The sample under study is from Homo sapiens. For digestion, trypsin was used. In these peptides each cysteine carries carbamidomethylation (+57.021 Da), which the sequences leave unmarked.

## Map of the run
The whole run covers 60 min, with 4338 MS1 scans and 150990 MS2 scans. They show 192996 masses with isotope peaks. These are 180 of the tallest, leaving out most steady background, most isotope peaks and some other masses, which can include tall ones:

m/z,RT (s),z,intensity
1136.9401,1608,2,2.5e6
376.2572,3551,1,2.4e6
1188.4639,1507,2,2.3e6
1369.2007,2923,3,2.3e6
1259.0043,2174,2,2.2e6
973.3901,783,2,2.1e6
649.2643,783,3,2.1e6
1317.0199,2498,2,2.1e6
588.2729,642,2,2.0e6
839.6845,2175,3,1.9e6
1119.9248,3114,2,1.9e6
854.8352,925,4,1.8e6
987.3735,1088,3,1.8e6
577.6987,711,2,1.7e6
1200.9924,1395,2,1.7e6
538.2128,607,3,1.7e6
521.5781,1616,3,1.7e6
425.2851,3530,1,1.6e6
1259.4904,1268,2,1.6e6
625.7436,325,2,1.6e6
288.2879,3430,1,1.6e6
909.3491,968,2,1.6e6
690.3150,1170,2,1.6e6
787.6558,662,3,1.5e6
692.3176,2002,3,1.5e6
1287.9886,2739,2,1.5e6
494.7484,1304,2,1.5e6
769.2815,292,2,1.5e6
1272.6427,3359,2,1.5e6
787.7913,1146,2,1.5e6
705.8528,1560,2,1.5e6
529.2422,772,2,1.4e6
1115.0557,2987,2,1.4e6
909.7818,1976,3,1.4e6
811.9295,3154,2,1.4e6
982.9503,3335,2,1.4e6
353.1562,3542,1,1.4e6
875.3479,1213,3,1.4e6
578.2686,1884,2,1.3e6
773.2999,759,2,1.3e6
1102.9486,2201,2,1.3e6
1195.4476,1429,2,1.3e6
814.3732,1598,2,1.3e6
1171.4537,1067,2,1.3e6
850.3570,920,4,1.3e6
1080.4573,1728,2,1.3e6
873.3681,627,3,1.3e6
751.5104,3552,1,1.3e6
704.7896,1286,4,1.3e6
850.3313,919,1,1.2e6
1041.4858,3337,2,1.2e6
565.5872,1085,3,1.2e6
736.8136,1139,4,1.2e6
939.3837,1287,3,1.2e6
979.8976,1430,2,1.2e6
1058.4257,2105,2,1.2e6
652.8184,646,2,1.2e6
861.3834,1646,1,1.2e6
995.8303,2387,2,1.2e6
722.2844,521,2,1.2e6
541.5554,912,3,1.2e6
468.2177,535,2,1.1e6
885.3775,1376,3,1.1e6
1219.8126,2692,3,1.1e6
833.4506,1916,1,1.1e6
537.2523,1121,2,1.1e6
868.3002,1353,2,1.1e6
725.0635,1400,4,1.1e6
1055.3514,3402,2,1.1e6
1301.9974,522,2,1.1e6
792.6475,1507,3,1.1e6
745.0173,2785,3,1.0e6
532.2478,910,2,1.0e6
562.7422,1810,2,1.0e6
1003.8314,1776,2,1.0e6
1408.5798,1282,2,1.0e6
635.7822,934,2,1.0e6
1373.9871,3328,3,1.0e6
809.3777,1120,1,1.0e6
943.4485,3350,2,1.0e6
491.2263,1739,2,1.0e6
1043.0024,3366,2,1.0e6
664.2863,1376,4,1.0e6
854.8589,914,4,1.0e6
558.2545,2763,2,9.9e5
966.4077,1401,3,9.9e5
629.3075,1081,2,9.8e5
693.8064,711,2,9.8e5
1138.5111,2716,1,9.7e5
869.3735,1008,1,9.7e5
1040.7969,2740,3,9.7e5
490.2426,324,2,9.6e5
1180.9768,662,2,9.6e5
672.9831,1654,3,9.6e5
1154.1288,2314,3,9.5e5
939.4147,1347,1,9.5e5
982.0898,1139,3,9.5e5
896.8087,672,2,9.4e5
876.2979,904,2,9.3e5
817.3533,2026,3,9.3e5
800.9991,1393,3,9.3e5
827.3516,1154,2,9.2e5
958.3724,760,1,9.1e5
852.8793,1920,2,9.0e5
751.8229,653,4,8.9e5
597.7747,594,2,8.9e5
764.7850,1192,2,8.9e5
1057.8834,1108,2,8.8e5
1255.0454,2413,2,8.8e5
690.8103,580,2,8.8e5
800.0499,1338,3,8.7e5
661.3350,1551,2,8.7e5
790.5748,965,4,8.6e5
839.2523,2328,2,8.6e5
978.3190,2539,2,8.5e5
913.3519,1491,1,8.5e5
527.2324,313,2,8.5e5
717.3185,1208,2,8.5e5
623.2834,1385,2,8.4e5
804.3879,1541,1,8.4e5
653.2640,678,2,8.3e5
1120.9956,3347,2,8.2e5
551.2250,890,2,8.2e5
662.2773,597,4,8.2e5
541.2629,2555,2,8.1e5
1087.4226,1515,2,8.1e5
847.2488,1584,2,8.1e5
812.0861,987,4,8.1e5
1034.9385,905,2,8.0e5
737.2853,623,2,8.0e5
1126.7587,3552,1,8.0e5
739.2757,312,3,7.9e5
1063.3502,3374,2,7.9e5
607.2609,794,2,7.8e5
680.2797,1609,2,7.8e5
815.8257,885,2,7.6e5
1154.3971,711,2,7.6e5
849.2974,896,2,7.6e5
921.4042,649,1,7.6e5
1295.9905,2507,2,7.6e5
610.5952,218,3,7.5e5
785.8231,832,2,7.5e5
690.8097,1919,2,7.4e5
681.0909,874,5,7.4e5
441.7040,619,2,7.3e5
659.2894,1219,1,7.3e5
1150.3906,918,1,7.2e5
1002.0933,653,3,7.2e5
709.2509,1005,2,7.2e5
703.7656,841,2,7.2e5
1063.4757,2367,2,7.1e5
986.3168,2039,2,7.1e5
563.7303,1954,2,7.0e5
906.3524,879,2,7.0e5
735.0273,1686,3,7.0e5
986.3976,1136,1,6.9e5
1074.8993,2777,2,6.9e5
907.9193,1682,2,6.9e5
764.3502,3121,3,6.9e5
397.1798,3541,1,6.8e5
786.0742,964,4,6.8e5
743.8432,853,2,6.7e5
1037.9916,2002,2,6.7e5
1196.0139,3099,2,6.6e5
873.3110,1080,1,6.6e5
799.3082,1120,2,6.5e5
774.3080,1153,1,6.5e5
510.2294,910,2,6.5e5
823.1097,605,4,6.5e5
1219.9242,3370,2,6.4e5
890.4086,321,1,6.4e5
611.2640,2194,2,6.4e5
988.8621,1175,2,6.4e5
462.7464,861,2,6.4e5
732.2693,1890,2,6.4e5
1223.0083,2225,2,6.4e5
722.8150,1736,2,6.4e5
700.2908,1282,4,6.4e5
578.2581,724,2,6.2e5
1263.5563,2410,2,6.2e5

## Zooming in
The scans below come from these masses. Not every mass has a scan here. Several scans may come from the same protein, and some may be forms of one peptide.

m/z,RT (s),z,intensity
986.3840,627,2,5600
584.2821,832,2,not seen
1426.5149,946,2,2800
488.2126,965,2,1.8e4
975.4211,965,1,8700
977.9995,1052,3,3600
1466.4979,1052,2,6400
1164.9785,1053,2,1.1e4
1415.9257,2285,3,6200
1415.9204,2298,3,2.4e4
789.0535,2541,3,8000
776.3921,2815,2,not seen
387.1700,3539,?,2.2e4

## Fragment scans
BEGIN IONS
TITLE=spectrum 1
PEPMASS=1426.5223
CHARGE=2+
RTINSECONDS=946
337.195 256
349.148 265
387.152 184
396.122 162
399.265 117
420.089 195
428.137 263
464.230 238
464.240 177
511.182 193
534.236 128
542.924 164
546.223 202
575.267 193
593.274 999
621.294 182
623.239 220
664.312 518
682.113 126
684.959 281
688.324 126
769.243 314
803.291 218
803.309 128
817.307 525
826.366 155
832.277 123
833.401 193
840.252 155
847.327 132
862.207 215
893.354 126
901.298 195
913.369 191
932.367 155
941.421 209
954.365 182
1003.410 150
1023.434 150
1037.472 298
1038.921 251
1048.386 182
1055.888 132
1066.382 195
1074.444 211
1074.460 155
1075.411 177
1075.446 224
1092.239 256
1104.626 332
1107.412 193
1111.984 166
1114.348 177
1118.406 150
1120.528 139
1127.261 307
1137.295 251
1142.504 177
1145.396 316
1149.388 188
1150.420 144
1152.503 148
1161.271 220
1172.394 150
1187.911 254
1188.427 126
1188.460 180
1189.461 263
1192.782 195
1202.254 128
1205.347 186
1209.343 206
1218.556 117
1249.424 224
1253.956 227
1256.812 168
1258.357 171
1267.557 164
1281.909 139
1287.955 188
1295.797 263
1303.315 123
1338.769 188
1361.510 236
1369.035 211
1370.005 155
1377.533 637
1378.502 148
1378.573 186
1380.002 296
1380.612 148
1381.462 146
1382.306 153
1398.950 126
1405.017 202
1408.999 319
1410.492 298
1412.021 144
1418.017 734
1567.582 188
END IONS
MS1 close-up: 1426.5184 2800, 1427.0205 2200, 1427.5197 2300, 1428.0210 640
Call: NYAESDHS[Phospho]EDEDNDNNSATAEESTK (prob. 0.70); or NYAESDHSEDEDNDNNS[Phospho]ATAEESTK (prob. 0.15)
Localization is not certain.
Marked peaks under the best match:
y4	464.230
y5	593.274
y6	664.312
y10	1037.472
y21++	1187.911
y23++	1287.955
b3	349.148
b7	817.307
y5-H2O	575.267
b23-H3PO4++	1253.956
parent-H3PO4++	1377.533
int. DHS[Phospho]	420.089

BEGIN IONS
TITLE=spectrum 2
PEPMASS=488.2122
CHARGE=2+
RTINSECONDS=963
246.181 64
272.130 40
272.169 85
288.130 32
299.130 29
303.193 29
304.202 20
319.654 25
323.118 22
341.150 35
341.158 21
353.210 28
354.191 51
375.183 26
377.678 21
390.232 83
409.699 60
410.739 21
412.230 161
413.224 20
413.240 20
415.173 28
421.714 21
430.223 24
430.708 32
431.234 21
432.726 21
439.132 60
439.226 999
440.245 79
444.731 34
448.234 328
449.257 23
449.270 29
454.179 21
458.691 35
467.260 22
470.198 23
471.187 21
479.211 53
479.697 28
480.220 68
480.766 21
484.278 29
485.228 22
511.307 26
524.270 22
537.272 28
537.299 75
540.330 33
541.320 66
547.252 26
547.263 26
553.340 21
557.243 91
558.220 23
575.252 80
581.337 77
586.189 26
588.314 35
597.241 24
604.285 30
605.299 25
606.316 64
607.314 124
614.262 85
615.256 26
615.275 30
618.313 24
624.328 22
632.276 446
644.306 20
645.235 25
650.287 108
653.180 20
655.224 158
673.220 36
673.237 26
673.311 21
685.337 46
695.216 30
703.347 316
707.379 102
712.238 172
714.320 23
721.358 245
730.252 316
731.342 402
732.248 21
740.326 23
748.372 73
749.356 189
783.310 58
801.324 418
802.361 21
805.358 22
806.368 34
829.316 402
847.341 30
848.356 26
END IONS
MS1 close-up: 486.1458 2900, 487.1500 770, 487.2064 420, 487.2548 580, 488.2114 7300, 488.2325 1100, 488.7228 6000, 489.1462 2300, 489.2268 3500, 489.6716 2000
Call: RDS[Phospho]FSGVK (prob. 0.99)
Marked peaks:
y2	246.181
y4	390.232
y5	537.299
b2	272.130
b3	439.132
b4	586.189
b5	673.237
b6	730.252
b7	829.316
b7++	415.173
y6-H3PO4	606.316
y7-H3PO4	721.358
y7-H2O	801.324
b3-H3PO4	341.158
b5-H3PO4	575.252
b5-H2O	655.224
b5-H3PO4++	288.130
b6-H3PO4	632.276
b6-H2O	712.238
b7-H3PO4	731.342
a5	645.235
parent-H3PO4++	439.226
parent-H2O++	479.211
parent-NH3++	479.697

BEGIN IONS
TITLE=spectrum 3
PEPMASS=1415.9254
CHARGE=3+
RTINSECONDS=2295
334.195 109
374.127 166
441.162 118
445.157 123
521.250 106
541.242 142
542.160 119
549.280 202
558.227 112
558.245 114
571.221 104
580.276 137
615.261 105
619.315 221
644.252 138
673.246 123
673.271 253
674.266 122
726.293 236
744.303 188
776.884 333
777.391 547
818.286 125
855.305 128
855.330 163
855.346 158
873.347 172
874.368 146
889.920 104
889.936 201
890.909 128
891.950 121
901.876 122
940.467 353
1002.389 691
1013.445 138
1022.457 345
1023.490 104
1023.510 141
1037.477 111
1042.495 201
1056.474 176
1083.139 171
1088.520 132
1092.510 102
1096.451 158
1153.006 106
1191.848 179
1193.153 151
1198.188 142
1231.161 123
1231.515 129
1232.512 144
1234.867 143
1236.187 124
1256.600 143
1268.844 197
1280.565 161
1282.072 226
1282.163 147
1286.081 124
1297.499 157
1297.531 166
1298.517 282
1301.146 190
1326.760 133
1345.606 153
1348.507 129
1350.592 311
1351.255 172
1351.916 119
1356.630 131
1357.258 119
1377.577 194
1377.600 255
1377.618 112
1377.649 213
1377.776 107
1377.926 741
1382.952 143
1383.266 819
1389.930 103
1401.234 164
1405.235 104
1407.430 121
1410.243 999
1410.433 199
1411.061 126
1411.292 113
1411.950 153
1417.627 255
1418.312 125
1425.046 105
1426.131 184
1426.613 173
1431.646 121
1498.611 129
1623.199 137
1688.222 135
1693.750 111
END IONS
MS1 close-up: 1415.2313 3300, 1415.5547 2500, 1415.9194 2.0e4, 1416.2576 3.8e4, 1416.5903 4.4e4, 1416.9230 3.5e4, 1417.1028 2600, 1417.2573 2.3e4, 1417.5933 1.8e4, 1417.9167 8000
Call: EEALDDAEEPES[Phospho]PPPPPRS[Phospho]PS[Phospho]PEPTVVDTPSHASQSAR (prob. 0.85)
Marked peaks:
y6	619.315
y9	940.467
y15++	776.884
y17++	889.936
y23++	1280.565
y25++	1377.618
y26++	1426.131
b5	558.245
b6	673.271
b7	744.303
b8	873.347
b9	1002.389
y10-H2O	1023.490
y19-NH3++	1013.445
y20-H3PO4++	1056.474
y20-H2O++	1096.451
y26-NH3++	1417.627
b7-H2O	726.293
b8-H2O	855.330
b12-H3PO4	1297.499
b23-H3PO4++	1298.517
parent-H3PO4+++	1383.266
parent-NH3+++	1410.243
int. DAEE	445.157
int. PPPRS[Phospho]	615.261
y15++ isotope	777.391

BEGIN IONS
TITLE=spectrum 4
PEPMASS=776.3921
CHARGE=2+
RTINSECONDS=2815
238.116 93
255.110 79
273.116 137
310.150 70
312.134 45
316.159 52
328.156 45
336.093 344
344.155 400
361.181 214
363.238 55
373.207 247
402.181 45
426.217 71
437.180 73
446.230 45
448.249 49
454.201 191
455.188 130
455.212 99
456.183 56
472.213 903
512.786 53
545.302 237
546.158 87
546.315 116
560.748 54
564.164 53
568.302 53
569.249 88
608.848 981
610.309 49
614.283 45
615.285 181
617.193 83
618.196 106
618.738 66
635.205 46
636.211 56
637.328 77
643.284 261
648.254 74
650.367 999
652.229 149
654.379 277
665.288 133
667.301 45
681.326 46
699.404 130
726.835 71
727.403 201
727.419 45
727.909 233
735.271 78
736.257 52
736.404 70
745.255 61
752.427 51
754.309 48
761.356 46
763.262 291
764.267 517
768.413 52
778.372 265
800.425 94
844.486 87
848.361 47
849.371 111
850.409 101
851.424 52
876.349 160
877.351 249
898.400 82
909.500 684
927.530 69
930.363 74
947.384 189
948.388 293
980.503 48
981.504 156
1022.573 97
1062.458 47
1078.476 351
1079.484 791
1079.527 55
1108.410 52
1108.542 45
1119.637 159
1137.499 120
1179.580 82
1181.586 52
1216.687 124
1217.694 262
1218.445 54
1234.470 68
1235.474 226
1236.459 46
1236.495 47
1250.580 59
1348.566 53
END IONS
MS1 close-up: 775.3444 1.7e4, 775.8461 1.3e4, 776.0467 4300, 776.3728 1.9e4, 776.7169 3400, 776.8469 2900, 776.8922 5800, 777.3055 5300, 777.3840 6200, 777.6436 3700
Call: GPT[Phospho]PPLPSAPLAPEK (prob. 0.99)
Marked peaks:
y3	373.207
y6	654.379
y9	909.500
y10	1022.573
y11	1119.637
y12	1216.687
y12++	608.848
b3	336.093
b6	643.284
b9	898.400
b11	1108.542
b12	1179.580
y13-H3PO4++	650.367
b3-H3PO4	238.116
b6-H3PO4	545.302
b9-H3PO4	800.425
a6	615.285
parent-H3PO4++	727.403
parent-H3PO4++ isotope	727.909

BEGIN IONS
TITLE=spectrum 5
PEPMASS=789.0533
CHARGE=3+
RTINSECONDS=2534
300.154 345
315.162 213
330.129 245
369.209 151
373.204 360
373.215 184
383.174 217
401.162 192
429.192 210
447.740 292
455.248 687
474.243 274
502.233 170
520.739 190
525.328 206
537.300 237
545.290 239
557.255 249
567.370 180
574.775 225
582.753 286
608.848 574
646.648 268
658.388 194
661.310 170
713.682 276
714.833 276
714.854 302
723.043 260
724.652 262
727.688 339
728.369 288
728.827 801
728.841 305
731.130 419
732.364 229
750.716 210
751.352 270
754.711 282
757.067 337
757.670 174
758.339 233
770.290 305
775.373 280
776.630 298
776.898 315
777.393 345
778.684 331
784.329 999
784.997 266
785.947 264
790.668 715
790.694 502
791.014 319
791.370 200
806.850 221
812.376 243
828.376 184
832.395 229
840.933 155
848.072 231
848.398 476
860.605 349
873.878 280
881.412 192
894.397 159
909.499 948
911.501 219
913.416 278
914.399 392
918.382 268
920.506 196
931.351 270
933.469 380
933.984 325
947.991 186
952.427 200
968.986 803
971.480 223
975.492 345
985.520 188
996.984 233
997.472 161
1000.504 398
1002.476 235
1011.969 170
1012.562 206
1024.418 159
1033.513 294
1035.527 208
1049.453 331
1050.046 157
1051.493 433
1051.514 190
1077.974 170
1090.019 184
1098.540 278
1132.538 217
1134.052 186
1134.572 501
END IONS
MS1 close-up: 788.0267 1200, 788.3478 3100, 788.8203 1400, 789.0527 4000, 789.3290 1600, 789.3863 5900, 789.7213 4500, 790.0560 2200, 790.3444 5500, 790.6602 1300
Compared with scan 4, this peptide measures about 813.37 Da heavier. The peaks in common include scan 4's y3, y9 and y12++.
Call: VAEEAGEKGPT[Phospho]PPLPSAPLAPEK (prob. 0.90)
Marked peaks:
y3	373.204
y9	909.499
y9++	455.248
y12++	608.848
y18++	933.469
y19++	968.986
y20++	1033.513
b3	300.154
b4	429.192
b6	557.255
b14++	728.841
b20++	996.984
b11-H3PO4	1051.493
b12-H3PO4++	574.775
b15-H3PO4++	728.369
b20-H3PO4++	947.991
int. GEK	315.162
int. AEE	330.129
int. LPSA	369.209
int. AEEA	401.162
int. PSAPLA	537.300

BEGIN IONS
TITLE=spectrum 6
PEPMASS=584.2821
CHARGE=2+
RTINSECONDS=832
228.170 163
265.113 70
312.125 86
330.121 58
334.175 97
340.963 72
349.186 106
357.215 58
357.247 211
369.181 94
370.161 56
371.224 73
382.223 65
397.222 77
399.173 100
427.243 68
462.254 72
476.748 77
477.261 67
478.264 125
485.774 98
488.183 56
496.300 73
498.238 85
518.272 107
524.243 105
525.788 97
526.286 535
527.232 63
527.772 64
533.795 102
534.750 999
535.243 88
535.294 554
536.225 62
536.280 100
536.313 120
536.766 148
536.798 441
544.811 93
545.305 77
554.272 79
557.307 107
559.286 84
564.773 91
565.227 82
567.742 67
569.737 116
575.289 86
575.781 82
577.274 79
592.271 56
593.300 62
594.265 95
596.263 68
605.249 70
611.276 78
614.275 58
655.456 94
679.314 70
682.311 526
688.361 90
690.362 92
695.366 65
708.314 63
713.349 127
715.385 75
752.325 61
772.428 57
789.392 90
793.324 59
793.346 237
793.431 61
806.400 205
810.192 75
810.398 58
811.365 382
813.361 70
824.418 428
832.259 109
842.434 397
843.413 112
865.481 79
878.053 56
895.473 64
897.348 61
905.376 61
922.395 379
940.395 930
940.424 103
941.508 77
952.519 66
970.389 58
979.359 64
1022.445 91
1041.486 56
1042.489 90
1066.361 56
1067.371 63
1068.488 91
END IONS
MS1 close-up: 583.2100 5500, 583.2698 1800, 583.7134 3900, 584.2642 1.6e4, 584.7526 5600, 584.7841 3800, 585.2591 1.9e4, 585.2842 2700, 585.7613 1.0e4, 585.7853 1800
Call: VKEEASS[Phospho]PLK (prob. 0.90); or VKEEAS[Phospho]SPLK (prob. 0.10)
Localization is not certain.
Marked peaks under the best match:
y3	357.247
y4	524.243
y5	611.276
y6	682.311
y7	811.365
y8	940.395
y9	1068.488
y9++	534.750
b2	228.170
b3	357.215
y7-H2O	793.346
y8-H2O	922.395
b7-H3PO4	713.349
b8-H3PO4	810.398
parent-H3PO4++	535.294

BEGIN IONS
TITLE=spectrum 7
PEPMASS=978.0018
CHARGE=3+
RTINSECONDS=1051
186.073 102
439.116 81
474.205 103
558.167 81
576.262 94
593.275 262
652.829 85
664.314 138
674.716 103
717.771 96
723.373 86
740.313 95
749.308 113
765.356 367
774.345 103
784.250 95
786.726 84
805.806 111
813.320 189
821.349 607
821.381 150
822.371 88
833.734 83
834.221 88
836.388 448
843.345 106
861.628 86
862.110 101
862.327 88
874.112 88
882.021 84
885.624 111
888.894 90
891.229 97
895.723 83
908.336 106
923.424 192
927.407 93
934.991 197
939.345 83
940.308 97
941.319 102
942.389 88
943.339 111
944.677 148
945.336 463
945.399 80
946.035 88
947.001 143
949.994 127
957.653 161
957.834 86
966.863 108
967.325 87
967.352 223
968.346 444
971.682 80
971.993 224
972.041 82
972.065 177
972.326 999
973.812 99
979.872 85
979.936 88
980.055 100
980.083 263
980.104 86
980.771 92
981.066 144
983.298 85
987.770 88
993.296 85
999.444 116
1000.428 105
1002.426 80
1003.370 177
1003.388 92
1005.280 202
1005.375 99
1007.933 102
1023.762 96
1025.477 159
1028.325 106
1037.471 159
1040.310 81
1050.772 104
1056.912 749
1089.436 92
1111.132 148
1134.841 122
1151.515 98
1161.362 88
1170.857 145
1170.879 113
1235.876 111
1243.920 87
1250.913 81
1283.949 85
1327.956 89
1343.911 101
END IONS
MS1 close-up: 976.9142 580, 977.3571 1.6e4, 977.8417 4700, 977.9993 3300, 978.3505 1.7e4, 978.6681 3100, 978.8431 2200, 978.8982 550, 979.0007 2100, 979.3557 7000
Call: NYAES[Phospho]DHS[Phospho]EDEDNDNNSATAEESTK (prob. 0.35); or NY[Phospho]AES[Phospho]DHSEDEDNDNNSATAEESTK (prob. 0.25); or NY[Phospho]AESDHS[Phospho]EDEDNDNNSATAEESTK (prob. 0.25)
Localization is not certain.
Marked peaks under the best match:
y5	593.275
y6	664.314
y7	765.356
y8	836.388
y9	923.424
y10	1037.471
y11	1151.515
y11++	576.262
y23++	1327.956
b13++	833.734
b14++	891.229
b16++	1005.280
b19++	1134.841
b17-NH3++	1040.310
b20-H2O++	1161.362
parent-H3PO4+++	945.336
parent-H2O+++	971.993
parent-NH3+++	972.326

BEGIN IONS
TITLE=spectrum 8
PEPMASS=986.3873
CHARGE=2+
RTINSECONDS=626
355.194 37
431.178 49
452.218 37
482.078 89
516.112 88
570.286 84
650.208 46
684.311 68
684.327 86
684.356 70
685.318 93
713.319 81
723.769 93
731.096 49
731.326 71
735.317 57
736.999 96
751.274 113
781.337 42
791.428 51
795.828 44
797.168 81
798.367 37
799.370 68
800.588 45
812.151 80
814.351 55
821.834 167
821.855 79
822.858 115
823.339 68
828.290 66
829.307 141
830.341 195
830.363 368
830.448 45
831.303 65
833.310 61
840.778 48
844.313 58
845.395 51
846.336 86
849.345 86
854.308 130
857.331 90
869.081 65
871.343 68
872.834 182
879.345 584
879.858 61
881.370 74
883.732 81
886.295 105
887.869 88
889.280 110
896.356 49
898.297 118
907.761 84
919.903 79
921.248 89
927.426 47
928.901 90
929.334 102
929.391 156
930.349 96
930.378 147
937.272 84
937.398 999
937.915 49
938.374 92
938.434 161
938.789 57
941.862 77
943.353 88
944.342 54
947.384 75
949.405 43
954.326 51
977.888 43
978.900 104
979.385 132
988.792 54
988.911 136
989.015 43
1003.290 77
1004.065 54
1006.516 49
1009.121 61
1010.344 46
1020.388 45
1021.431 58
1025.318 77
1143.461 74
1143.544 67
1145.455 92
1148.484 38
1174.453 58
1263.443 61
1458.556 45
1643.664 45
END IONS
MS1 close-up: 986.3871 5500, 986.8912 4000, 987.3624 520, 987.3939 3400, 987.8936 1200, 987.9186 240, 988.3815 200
Call: VDPEKDNETDQGS[Phospho]NSEK (prob. 0.50); or VDPEKDNETDQGSNS[Phospho]EK (prob. 0.40)
Localization is not certain.
Marked peaks under the best match:
y7	829.307
y8	944.342
y15++	879.345
b6	684.327
b7	798.367
b10	1143.461
y7-H3PO4	731.326
y15-H3PO4++	830.363
y16-H3PO4++	887.869
b7-NH3	781.337
parent-H3PO4++	937.398
parent-NH3++	977.888

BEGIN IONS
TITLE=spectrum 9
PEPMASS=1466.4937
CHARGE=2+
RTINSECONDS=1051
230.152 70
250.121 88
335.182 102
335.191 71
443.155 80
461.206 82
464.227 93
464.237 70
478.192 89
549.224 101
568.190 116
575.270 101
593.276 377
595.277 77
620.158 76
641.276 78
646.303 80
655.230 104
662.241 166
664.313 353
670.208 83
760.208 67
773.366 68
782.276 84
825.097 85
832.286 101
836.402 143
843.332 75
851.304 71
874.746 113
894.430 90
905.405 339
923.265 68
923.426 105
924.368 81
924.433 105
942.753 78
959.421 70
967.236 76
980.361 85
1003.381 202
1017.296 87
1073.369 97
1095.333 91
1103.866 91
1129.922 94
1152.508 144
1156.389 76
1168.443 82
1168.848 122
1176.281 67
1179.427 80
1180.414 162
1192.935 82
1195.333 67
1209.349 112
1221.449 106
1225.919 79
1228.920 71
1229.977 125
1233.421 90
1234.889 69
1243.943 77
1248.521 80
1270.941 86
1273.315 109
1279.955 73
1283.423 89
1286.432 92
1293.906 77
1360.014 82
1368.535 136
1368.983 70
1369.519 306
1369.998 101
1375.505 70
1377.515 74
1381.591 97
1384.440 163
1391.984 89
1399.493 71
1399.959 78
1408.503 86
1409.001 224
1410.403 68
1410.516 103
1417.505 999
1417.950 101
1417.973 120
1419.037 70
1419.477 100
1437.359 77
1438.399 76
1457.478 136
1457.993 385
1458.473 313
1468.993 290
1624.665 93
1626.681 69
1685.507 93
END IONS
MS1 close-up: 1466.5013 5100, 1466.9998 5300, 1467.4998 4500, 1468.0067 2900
Call: NYAES[Phospho]DHS[Phospho]EDEDNDNNSATAEESTK (prob. 0.85)
Marked peaks:
y3	335.191
y4	464.237
y5	593.276
y6	664.313
y8	836.402
y9	923.426
y15	1624.665
b4	478.192
b6	760.208
b21++	1234.889
y2-H2O	230.152
y5-H2O	575.270
y6-H2O	646.303
y9-H2O	905.405
y12-H2O	1248.521
y22-H2O++	1283.423
b6-H3PO4	662.241
b9-H3PO4	1095.333
b9-NH3	1176.281
b24-H2O++	1384.440
a2	250.121
parent-H3PO4++	1417.505
parent-H2O++	1457.478
parent-NH3++	1457.993
y9 isotope	924.433

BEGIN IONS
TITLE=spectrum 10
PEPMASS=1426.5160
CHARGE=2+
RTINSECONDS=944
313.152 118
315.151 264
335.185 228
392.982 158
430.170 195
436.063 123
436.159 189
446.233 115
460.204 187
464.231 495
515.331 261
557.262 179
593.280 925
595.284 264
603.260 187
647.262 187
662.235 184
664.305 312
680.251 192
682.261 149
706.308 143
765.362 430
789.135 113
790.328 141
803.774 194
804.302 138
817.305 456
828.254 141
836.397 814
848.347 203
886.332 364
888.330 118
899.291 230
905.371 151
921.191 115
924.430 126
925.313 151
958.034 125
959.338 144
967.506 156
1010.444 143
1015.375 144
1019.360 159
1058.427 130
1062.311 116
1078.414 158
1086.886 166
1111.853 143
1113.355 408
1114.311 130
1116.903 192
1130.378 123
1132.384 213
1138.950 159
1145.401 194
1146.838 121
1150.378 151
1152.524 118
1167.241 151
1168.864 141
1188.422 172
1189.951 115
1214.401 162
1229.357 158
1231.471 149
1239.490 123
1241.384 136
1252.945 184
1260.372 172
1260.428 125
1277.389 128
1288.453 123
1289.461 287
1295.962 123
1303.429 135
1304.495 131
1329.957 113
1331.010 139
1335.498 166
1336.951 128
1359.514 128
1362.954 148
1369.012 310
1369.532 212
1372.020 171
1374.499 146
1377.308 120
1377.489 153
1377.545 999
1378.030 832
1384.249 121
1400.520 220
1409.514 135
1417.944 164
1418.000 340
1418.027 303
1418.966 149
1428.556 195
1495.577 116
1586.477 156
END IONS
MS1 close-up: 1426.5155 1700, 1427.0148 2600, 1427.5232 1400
Compared with scan 9, this peptide measures about 79.96 Da lighter. Recurring here: that scan's y3, y4, y5, y6 and y8. Moved by the same mass: scan 9's b6 to 680.251.
Call: NYAESDHSEDEDNDNNS[Phospho]ATAEESTK (prob. 0.60); or NYAESDHS[Phospho]EDEDNDNNSATAEESTK (prob. 0.30)
Localization is not certain.
Marked peaks under the best match:
y3	335.185
y4	464.231
y5	593.280
y6	664.305
y7	765.362
y8	836.397
y11	1231.471
y19++	1086.886
b6	680.251
b7	817.305
b16++	925.313
b20++	1130.378
y21-H3PO4++	1138.950
b6-H2O	662.235
b8-H2O	886.332
b9-H2O	1015.375
b11-NH3	1260.428
parent-H3PO4++	1377.545
parent-NH3++	1418.000

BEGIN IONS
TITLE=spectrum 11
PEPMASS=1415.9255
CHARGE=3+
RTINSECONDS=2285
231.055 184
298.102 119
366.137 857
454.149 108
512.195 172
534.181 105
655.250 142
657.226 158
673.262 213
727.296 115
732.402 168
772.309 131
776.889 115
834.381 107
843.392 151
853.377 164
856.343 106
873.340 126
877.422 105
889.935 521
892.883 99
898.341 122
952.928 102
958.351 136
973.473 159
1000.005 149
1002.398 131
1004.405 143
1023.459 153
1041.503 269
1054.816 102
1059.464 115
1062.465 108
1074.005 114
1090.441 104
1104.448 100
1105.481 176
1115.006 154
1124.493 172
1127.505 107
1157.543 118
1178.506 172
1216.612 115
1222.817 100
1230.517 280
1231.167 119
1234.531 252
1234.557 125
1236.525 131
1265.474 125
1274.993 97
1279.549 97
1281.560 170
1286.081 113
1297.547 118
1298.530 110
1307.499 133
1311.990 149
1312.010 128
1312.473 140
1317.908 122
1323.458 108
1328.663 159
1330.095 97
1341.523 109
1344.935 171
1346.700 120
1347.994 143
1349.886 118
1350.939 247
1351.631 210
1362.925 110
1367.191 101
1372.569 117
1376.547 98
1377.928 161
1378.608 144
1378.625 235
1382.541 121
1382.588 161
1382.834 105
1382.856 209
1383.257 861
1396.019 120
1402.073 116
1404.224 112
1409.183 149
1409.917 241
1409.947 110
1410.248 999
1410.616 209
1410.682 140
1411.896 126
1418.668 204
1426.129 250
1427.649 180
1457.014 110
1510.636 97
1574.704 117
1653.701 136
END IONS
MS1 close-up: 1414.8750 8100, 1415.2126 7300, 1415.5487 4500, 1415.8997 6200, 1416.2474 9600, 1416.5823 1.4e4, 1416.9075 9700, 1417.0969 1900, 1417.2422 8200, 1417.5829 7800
The same precursor as scan 3 and at about the same time. The peaks in common include scan 3's b6, b8, b9, y15++, y17++ and y26++.
Call: EEALDDAEEPES[Phospho]PPPPPRS[Phospho]PS[Phospho]PEPTVVDTPSHASQSAR (prob. 0.55)
Marked peaks:
y8	843.392
y10	1041.503
y15++	776.889
y17++	889.935
y20++	1105.481
y26++	1426.129
b6	673.262
b8	873.340
b9	1002.398
b24++	1396.019
b6-H2O	655.250
b23-H3PO4++	1298.530
parent-H3PO4+++	1383.257
parent-H2O+++	1409.917
parent-NH3+++	1410.248

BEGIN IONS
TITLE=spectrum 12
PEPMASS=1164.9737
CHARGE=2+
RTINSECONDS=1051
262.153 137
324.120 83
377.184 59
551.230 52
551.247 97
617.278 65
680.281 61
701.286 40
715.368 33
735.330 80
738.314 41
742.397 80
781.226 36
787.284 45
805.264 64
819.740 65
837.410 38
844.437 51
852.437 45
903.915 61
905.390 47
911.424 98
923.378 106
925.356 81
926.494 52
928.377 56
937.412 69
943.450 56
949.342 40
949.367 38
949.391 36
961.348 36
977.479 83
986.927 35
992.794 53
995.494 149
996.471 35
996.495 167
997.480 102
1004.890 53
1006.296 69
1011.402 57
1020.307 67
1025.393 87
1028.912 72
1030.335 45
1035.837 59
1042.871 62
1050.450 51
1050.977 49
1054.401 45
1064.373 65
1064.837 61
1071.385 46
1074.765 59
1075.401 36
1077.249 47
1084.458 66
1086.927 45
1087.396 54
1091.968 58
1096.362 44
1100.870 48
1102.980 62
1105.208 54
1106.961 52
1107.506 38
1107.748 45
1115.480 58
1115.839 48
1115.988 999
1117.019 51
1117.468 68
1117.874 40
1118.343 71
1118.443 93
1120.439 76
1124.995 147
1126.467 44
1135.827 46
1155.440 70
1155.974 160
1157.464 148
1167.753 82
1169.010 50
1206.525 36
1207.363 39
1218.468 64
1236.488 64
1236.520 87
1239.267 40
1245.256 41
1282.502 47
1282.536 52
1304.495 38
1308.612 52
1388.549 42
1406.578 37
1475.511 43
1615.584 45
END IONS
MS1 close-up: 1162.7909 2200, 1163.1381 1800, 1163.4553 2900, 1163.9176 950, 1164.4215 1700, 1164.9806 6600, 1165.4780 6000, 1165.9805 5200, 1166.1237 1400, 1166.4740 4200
Call: TQEISRPNS[Phospho]PSEGEGESSDSR (prob. 0.80); or TQEISRPNSPS[Phospho]EGEGESSDSR (prob. 0.05)
Localization is not certain.
Marked peaks under the best match:
y2	262.153
y3	377.184
y5	551.247
y6	680.281
y9	923.378
y12	1236.488
b6	715.368
b12	1406.578
y12-H2O	1218.468
b9-H3PO4	995.494
b12-H3PO4	1308.612
b19-H2O++	1025.393
parent-H3PO4++	1115.988
parent-H2O++	1155.974
b9-H3PO4 isotope	996.495

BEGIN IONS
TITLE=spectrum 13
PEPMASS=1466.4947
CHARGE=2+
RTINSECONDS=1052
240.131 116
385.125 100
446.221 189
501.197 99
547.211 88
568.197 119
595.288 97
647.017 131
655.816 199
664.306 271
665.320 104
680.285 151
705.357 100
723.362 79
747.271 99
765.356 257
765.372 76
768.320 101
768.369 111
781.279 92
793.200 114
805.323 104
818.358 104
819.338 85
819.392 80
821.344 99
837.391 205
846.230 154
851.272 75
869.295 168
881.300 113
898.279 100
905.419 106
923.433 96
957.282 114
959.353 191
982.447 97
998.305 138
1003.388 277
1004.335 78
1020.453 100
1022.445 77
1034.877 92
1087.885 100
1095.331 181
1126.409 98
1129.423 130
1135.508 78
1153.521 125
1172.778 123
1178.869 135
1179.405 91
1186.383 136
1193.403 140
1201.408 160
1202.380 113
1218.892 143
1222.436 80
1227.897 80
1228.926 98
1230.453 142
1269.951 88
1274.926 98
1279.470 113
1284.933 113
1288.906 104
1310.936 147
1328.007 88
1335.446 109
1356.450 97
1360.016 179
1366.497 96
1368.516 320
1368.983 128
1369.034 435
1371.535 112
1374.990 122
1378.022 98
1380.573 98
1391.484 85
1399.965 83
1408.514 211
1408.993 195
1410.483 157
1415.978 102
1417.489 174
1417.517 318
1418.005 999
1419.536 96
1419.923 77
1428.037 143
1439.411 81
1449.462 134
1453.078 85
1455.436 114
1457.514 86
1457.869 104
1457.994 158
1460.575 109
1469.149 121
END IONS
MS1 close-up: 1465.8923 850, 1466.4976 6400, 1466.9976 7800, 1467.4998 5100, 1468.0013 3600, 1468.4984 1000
Call: NYAES[Phospho]DHS[Phospho]EDEDNDNNSATAEESTK (prob. 0.70); or NY[Phospho]AESDHS[Phospho]EDEDNDNNSATAEESTK (prob. 0.10); or NY[Phospho]AES[Phospho]DHSEDEDNDNNSATAEESTK (prob. 0.05)
Localization is not certain.
Marked peaks under the best match:
y6	664.306
y7	765.356
y13	1380.573
y21++	1227.897
y4-H2O	446.221
y9-H2O	905.419
y21-H2O++	1218.892
b5-H3PO4	547.211
b9-H3PO4	1095.331
parent-H3PO4++	1417.489

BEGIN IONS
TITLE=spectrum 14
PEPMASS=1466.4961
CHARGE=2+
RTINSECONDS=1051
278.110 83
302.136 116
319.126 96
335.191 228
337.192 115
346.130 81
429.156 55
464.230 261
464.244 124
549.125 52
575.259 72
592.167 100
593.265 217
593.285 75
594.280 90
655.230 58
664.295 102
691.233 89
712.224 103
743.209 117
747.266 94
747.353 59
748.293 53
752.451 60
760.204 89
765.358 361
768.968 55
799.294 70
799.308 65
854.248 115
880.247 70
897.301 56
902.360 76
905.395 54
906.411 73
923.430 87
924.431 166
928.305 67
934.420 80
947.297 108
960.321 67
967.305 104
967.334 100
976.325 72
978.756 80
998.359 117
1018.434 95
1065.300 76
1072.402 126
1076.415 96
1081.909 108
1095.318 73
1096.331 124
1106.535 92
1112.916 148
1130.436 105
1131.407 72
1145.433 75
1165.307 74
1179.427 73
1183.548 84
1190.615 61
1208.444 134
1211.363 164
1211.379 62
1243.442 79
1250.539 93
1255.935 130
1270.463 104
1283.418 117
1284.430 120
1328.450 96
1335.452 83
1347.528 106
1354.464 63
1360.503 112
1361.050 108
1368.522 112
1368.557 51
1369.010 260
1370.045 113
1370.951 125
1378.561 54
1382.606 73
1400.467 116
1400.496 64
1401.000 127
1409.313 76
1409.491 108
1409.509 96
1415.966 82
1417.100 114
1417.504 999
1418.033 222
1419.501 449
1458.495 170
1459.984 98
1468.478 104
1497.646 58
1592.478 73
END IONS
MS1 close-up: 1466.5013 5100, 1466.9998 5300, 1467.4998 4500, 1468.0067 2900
The same precursor as scan 9 and at about the same time. Shared peaks include scan 9's b6, y3, y4, y5 and y9.
Call: NYAES[Phospho]DHS[Phospho]EDEDNDNNSATAEESTK (prob. 0.85)
Marked peaks:
y3	335.191
y4	464.230
y5	593.285
y7	765.358
y9	923.430
y14++	748.293
y24++	1409.491
b2	278.110
b6	760.204
y5-H2O	575.259
y7-H2O	747.353
y9-NH3	906.411
y22-H3PO4++	1243.442
y22-H2O++	1283.418
y24-H3PO4++	1360.503
y24-H2O++	1400.467
b7-H3PO4	799.294
b7-NH3	880.247
b9-H3PO4	1095.318
parent-H3PO4++	1417.504

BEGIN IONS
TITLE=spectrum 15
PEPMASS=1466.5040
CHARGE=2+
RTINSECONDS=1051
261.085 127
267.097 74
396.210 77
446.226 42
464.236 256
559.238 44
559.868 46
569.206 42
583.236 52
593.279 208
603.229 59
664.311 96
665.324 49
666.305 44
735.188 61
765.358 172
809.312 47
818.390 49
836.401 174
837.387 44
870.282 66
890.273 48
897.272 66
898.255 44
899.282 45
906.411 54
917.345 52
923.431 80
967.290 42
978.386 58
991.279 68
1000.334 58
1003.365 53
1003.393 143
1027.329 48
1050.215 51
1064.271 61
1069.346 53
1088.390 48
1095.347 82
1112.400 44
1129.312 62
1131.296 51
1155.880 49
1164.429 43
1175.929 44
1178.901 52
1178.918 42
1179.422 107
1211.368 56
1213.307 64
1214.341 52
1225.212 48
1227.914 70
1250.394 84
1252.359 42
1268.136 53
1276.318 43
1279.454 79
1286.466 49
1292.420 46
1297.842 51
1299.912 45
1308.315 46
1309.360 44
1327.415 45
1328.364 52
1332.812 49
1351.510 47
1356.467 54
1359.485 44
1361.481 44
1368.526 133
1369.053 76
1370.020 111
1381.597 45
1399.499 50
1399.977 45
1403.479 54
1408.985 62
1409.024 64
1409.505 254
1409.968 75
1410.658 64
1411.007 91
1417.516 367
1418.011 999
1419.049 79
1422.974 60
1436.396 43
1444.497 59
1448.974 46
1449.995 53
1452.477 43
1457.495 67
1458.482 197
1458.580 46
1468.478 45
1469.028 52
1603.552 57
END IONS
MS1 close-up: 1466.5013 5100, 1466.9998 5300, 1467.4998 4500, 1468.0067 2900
Same precursor as scan 14 and at about the same time. The peaks in common include that scan's y4, y5, y7, y9 and y24++.
Call: NYAES[Phospho]DHS[Phospho]EDEDNDNNSATAEESTK (prob. 0.75); or NYAES[Phospho]DHSEDEDNDNNS[Phospho]ATAEESTK (prob. 0.15)
Localization is not certain.
Marked peaks under the best match:
y4	464.236
y5	593.279
y6	664.311
y7	765.358
y8	836.401
y9	923.431
y21++	1227.914
y22++	1292.420
y24++	1409.505
b7	897.272
b8	1064.271
y4-H2O	446.226
y8-H2O	818.390
y9-NH3	906.411
y21-H3PO4++	1178.918
b2-NH3	261.085
b9-H3PO4	1095.347
b15-H3PO4++	899.282
parent-H3PO4++	1417.516
parent-H2O++	1457.495
y21-H3PO4++ isotope	1179.422
parent-H3PO4++ isotope	1418.011

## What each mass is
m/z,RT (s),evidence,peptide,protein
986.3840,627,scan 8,VDPEKDNETDQGS[Phospho]NSEK (site uncertain),ARID5B
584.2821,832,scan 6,VKEEASS[Phospho]PLK (site uncertain),RERE
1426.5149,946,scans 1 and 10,NYAESDHS[Phospho]EDEDNDNNSATAEESTK (site uncertain),RERE
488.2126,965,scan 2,RDS[Phospho]FSGVK,ARID5B
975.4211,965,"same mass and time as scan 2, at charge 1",RDS[Phospho]FSGVK,ARID5B
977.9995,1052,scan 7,NYAES[Phospho]DHS[Phospho]EDEDNDNNSATAEESTK (site uncertain),RERE
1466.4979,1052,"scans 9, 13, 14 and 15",NYAES[Phospho]DHS[Phospho]EDEDNDNNSATAEESTK,RERE
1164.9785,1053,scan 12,TQEISRPNS[Phospho]PSEGEGESSDSR (site uncertain),RERE
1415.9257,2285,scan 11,EEALDDAEEPES[Phospho]PPPPPRS[Phospho]PS[Phospho]PEPTVVDTPSHASQSAR (uncertain),"RERE, if the peptide is right"
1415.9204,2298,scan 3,EEALDDAEEPES[Phospho]PPPPPRS[Phospho]PS[Phospho]PEPTVVDTPSHASQSAR,RERE
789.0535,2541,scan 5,VAEEAGEKGPT[Phospho]PPLPSAPLAPEK,ARID5B
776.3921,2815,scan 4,GPT[Phospho]PPLPSAPLAPEK,ARID5B
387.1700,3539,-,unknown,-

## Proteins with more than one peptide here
- Scans 1, 3, 6, 7, 9, 10, 12, 13, 14 and 15: 4 peptides of Arginine-glutamic acid dipeptide repeats protein (RERE, Q9P2R6). These scans cover residues 49-73, 636-645, 671-691 and 1095-1132 of its 1566 residues. Scan 11 may belong here too.
- Scans 2, 4, 5 and 8: 4 peptides of AT-rich interactive domain-containing protein 5B (ARID5B, Q14865). These scans cover residues 262-269 and 512-551 of its 1188 residues.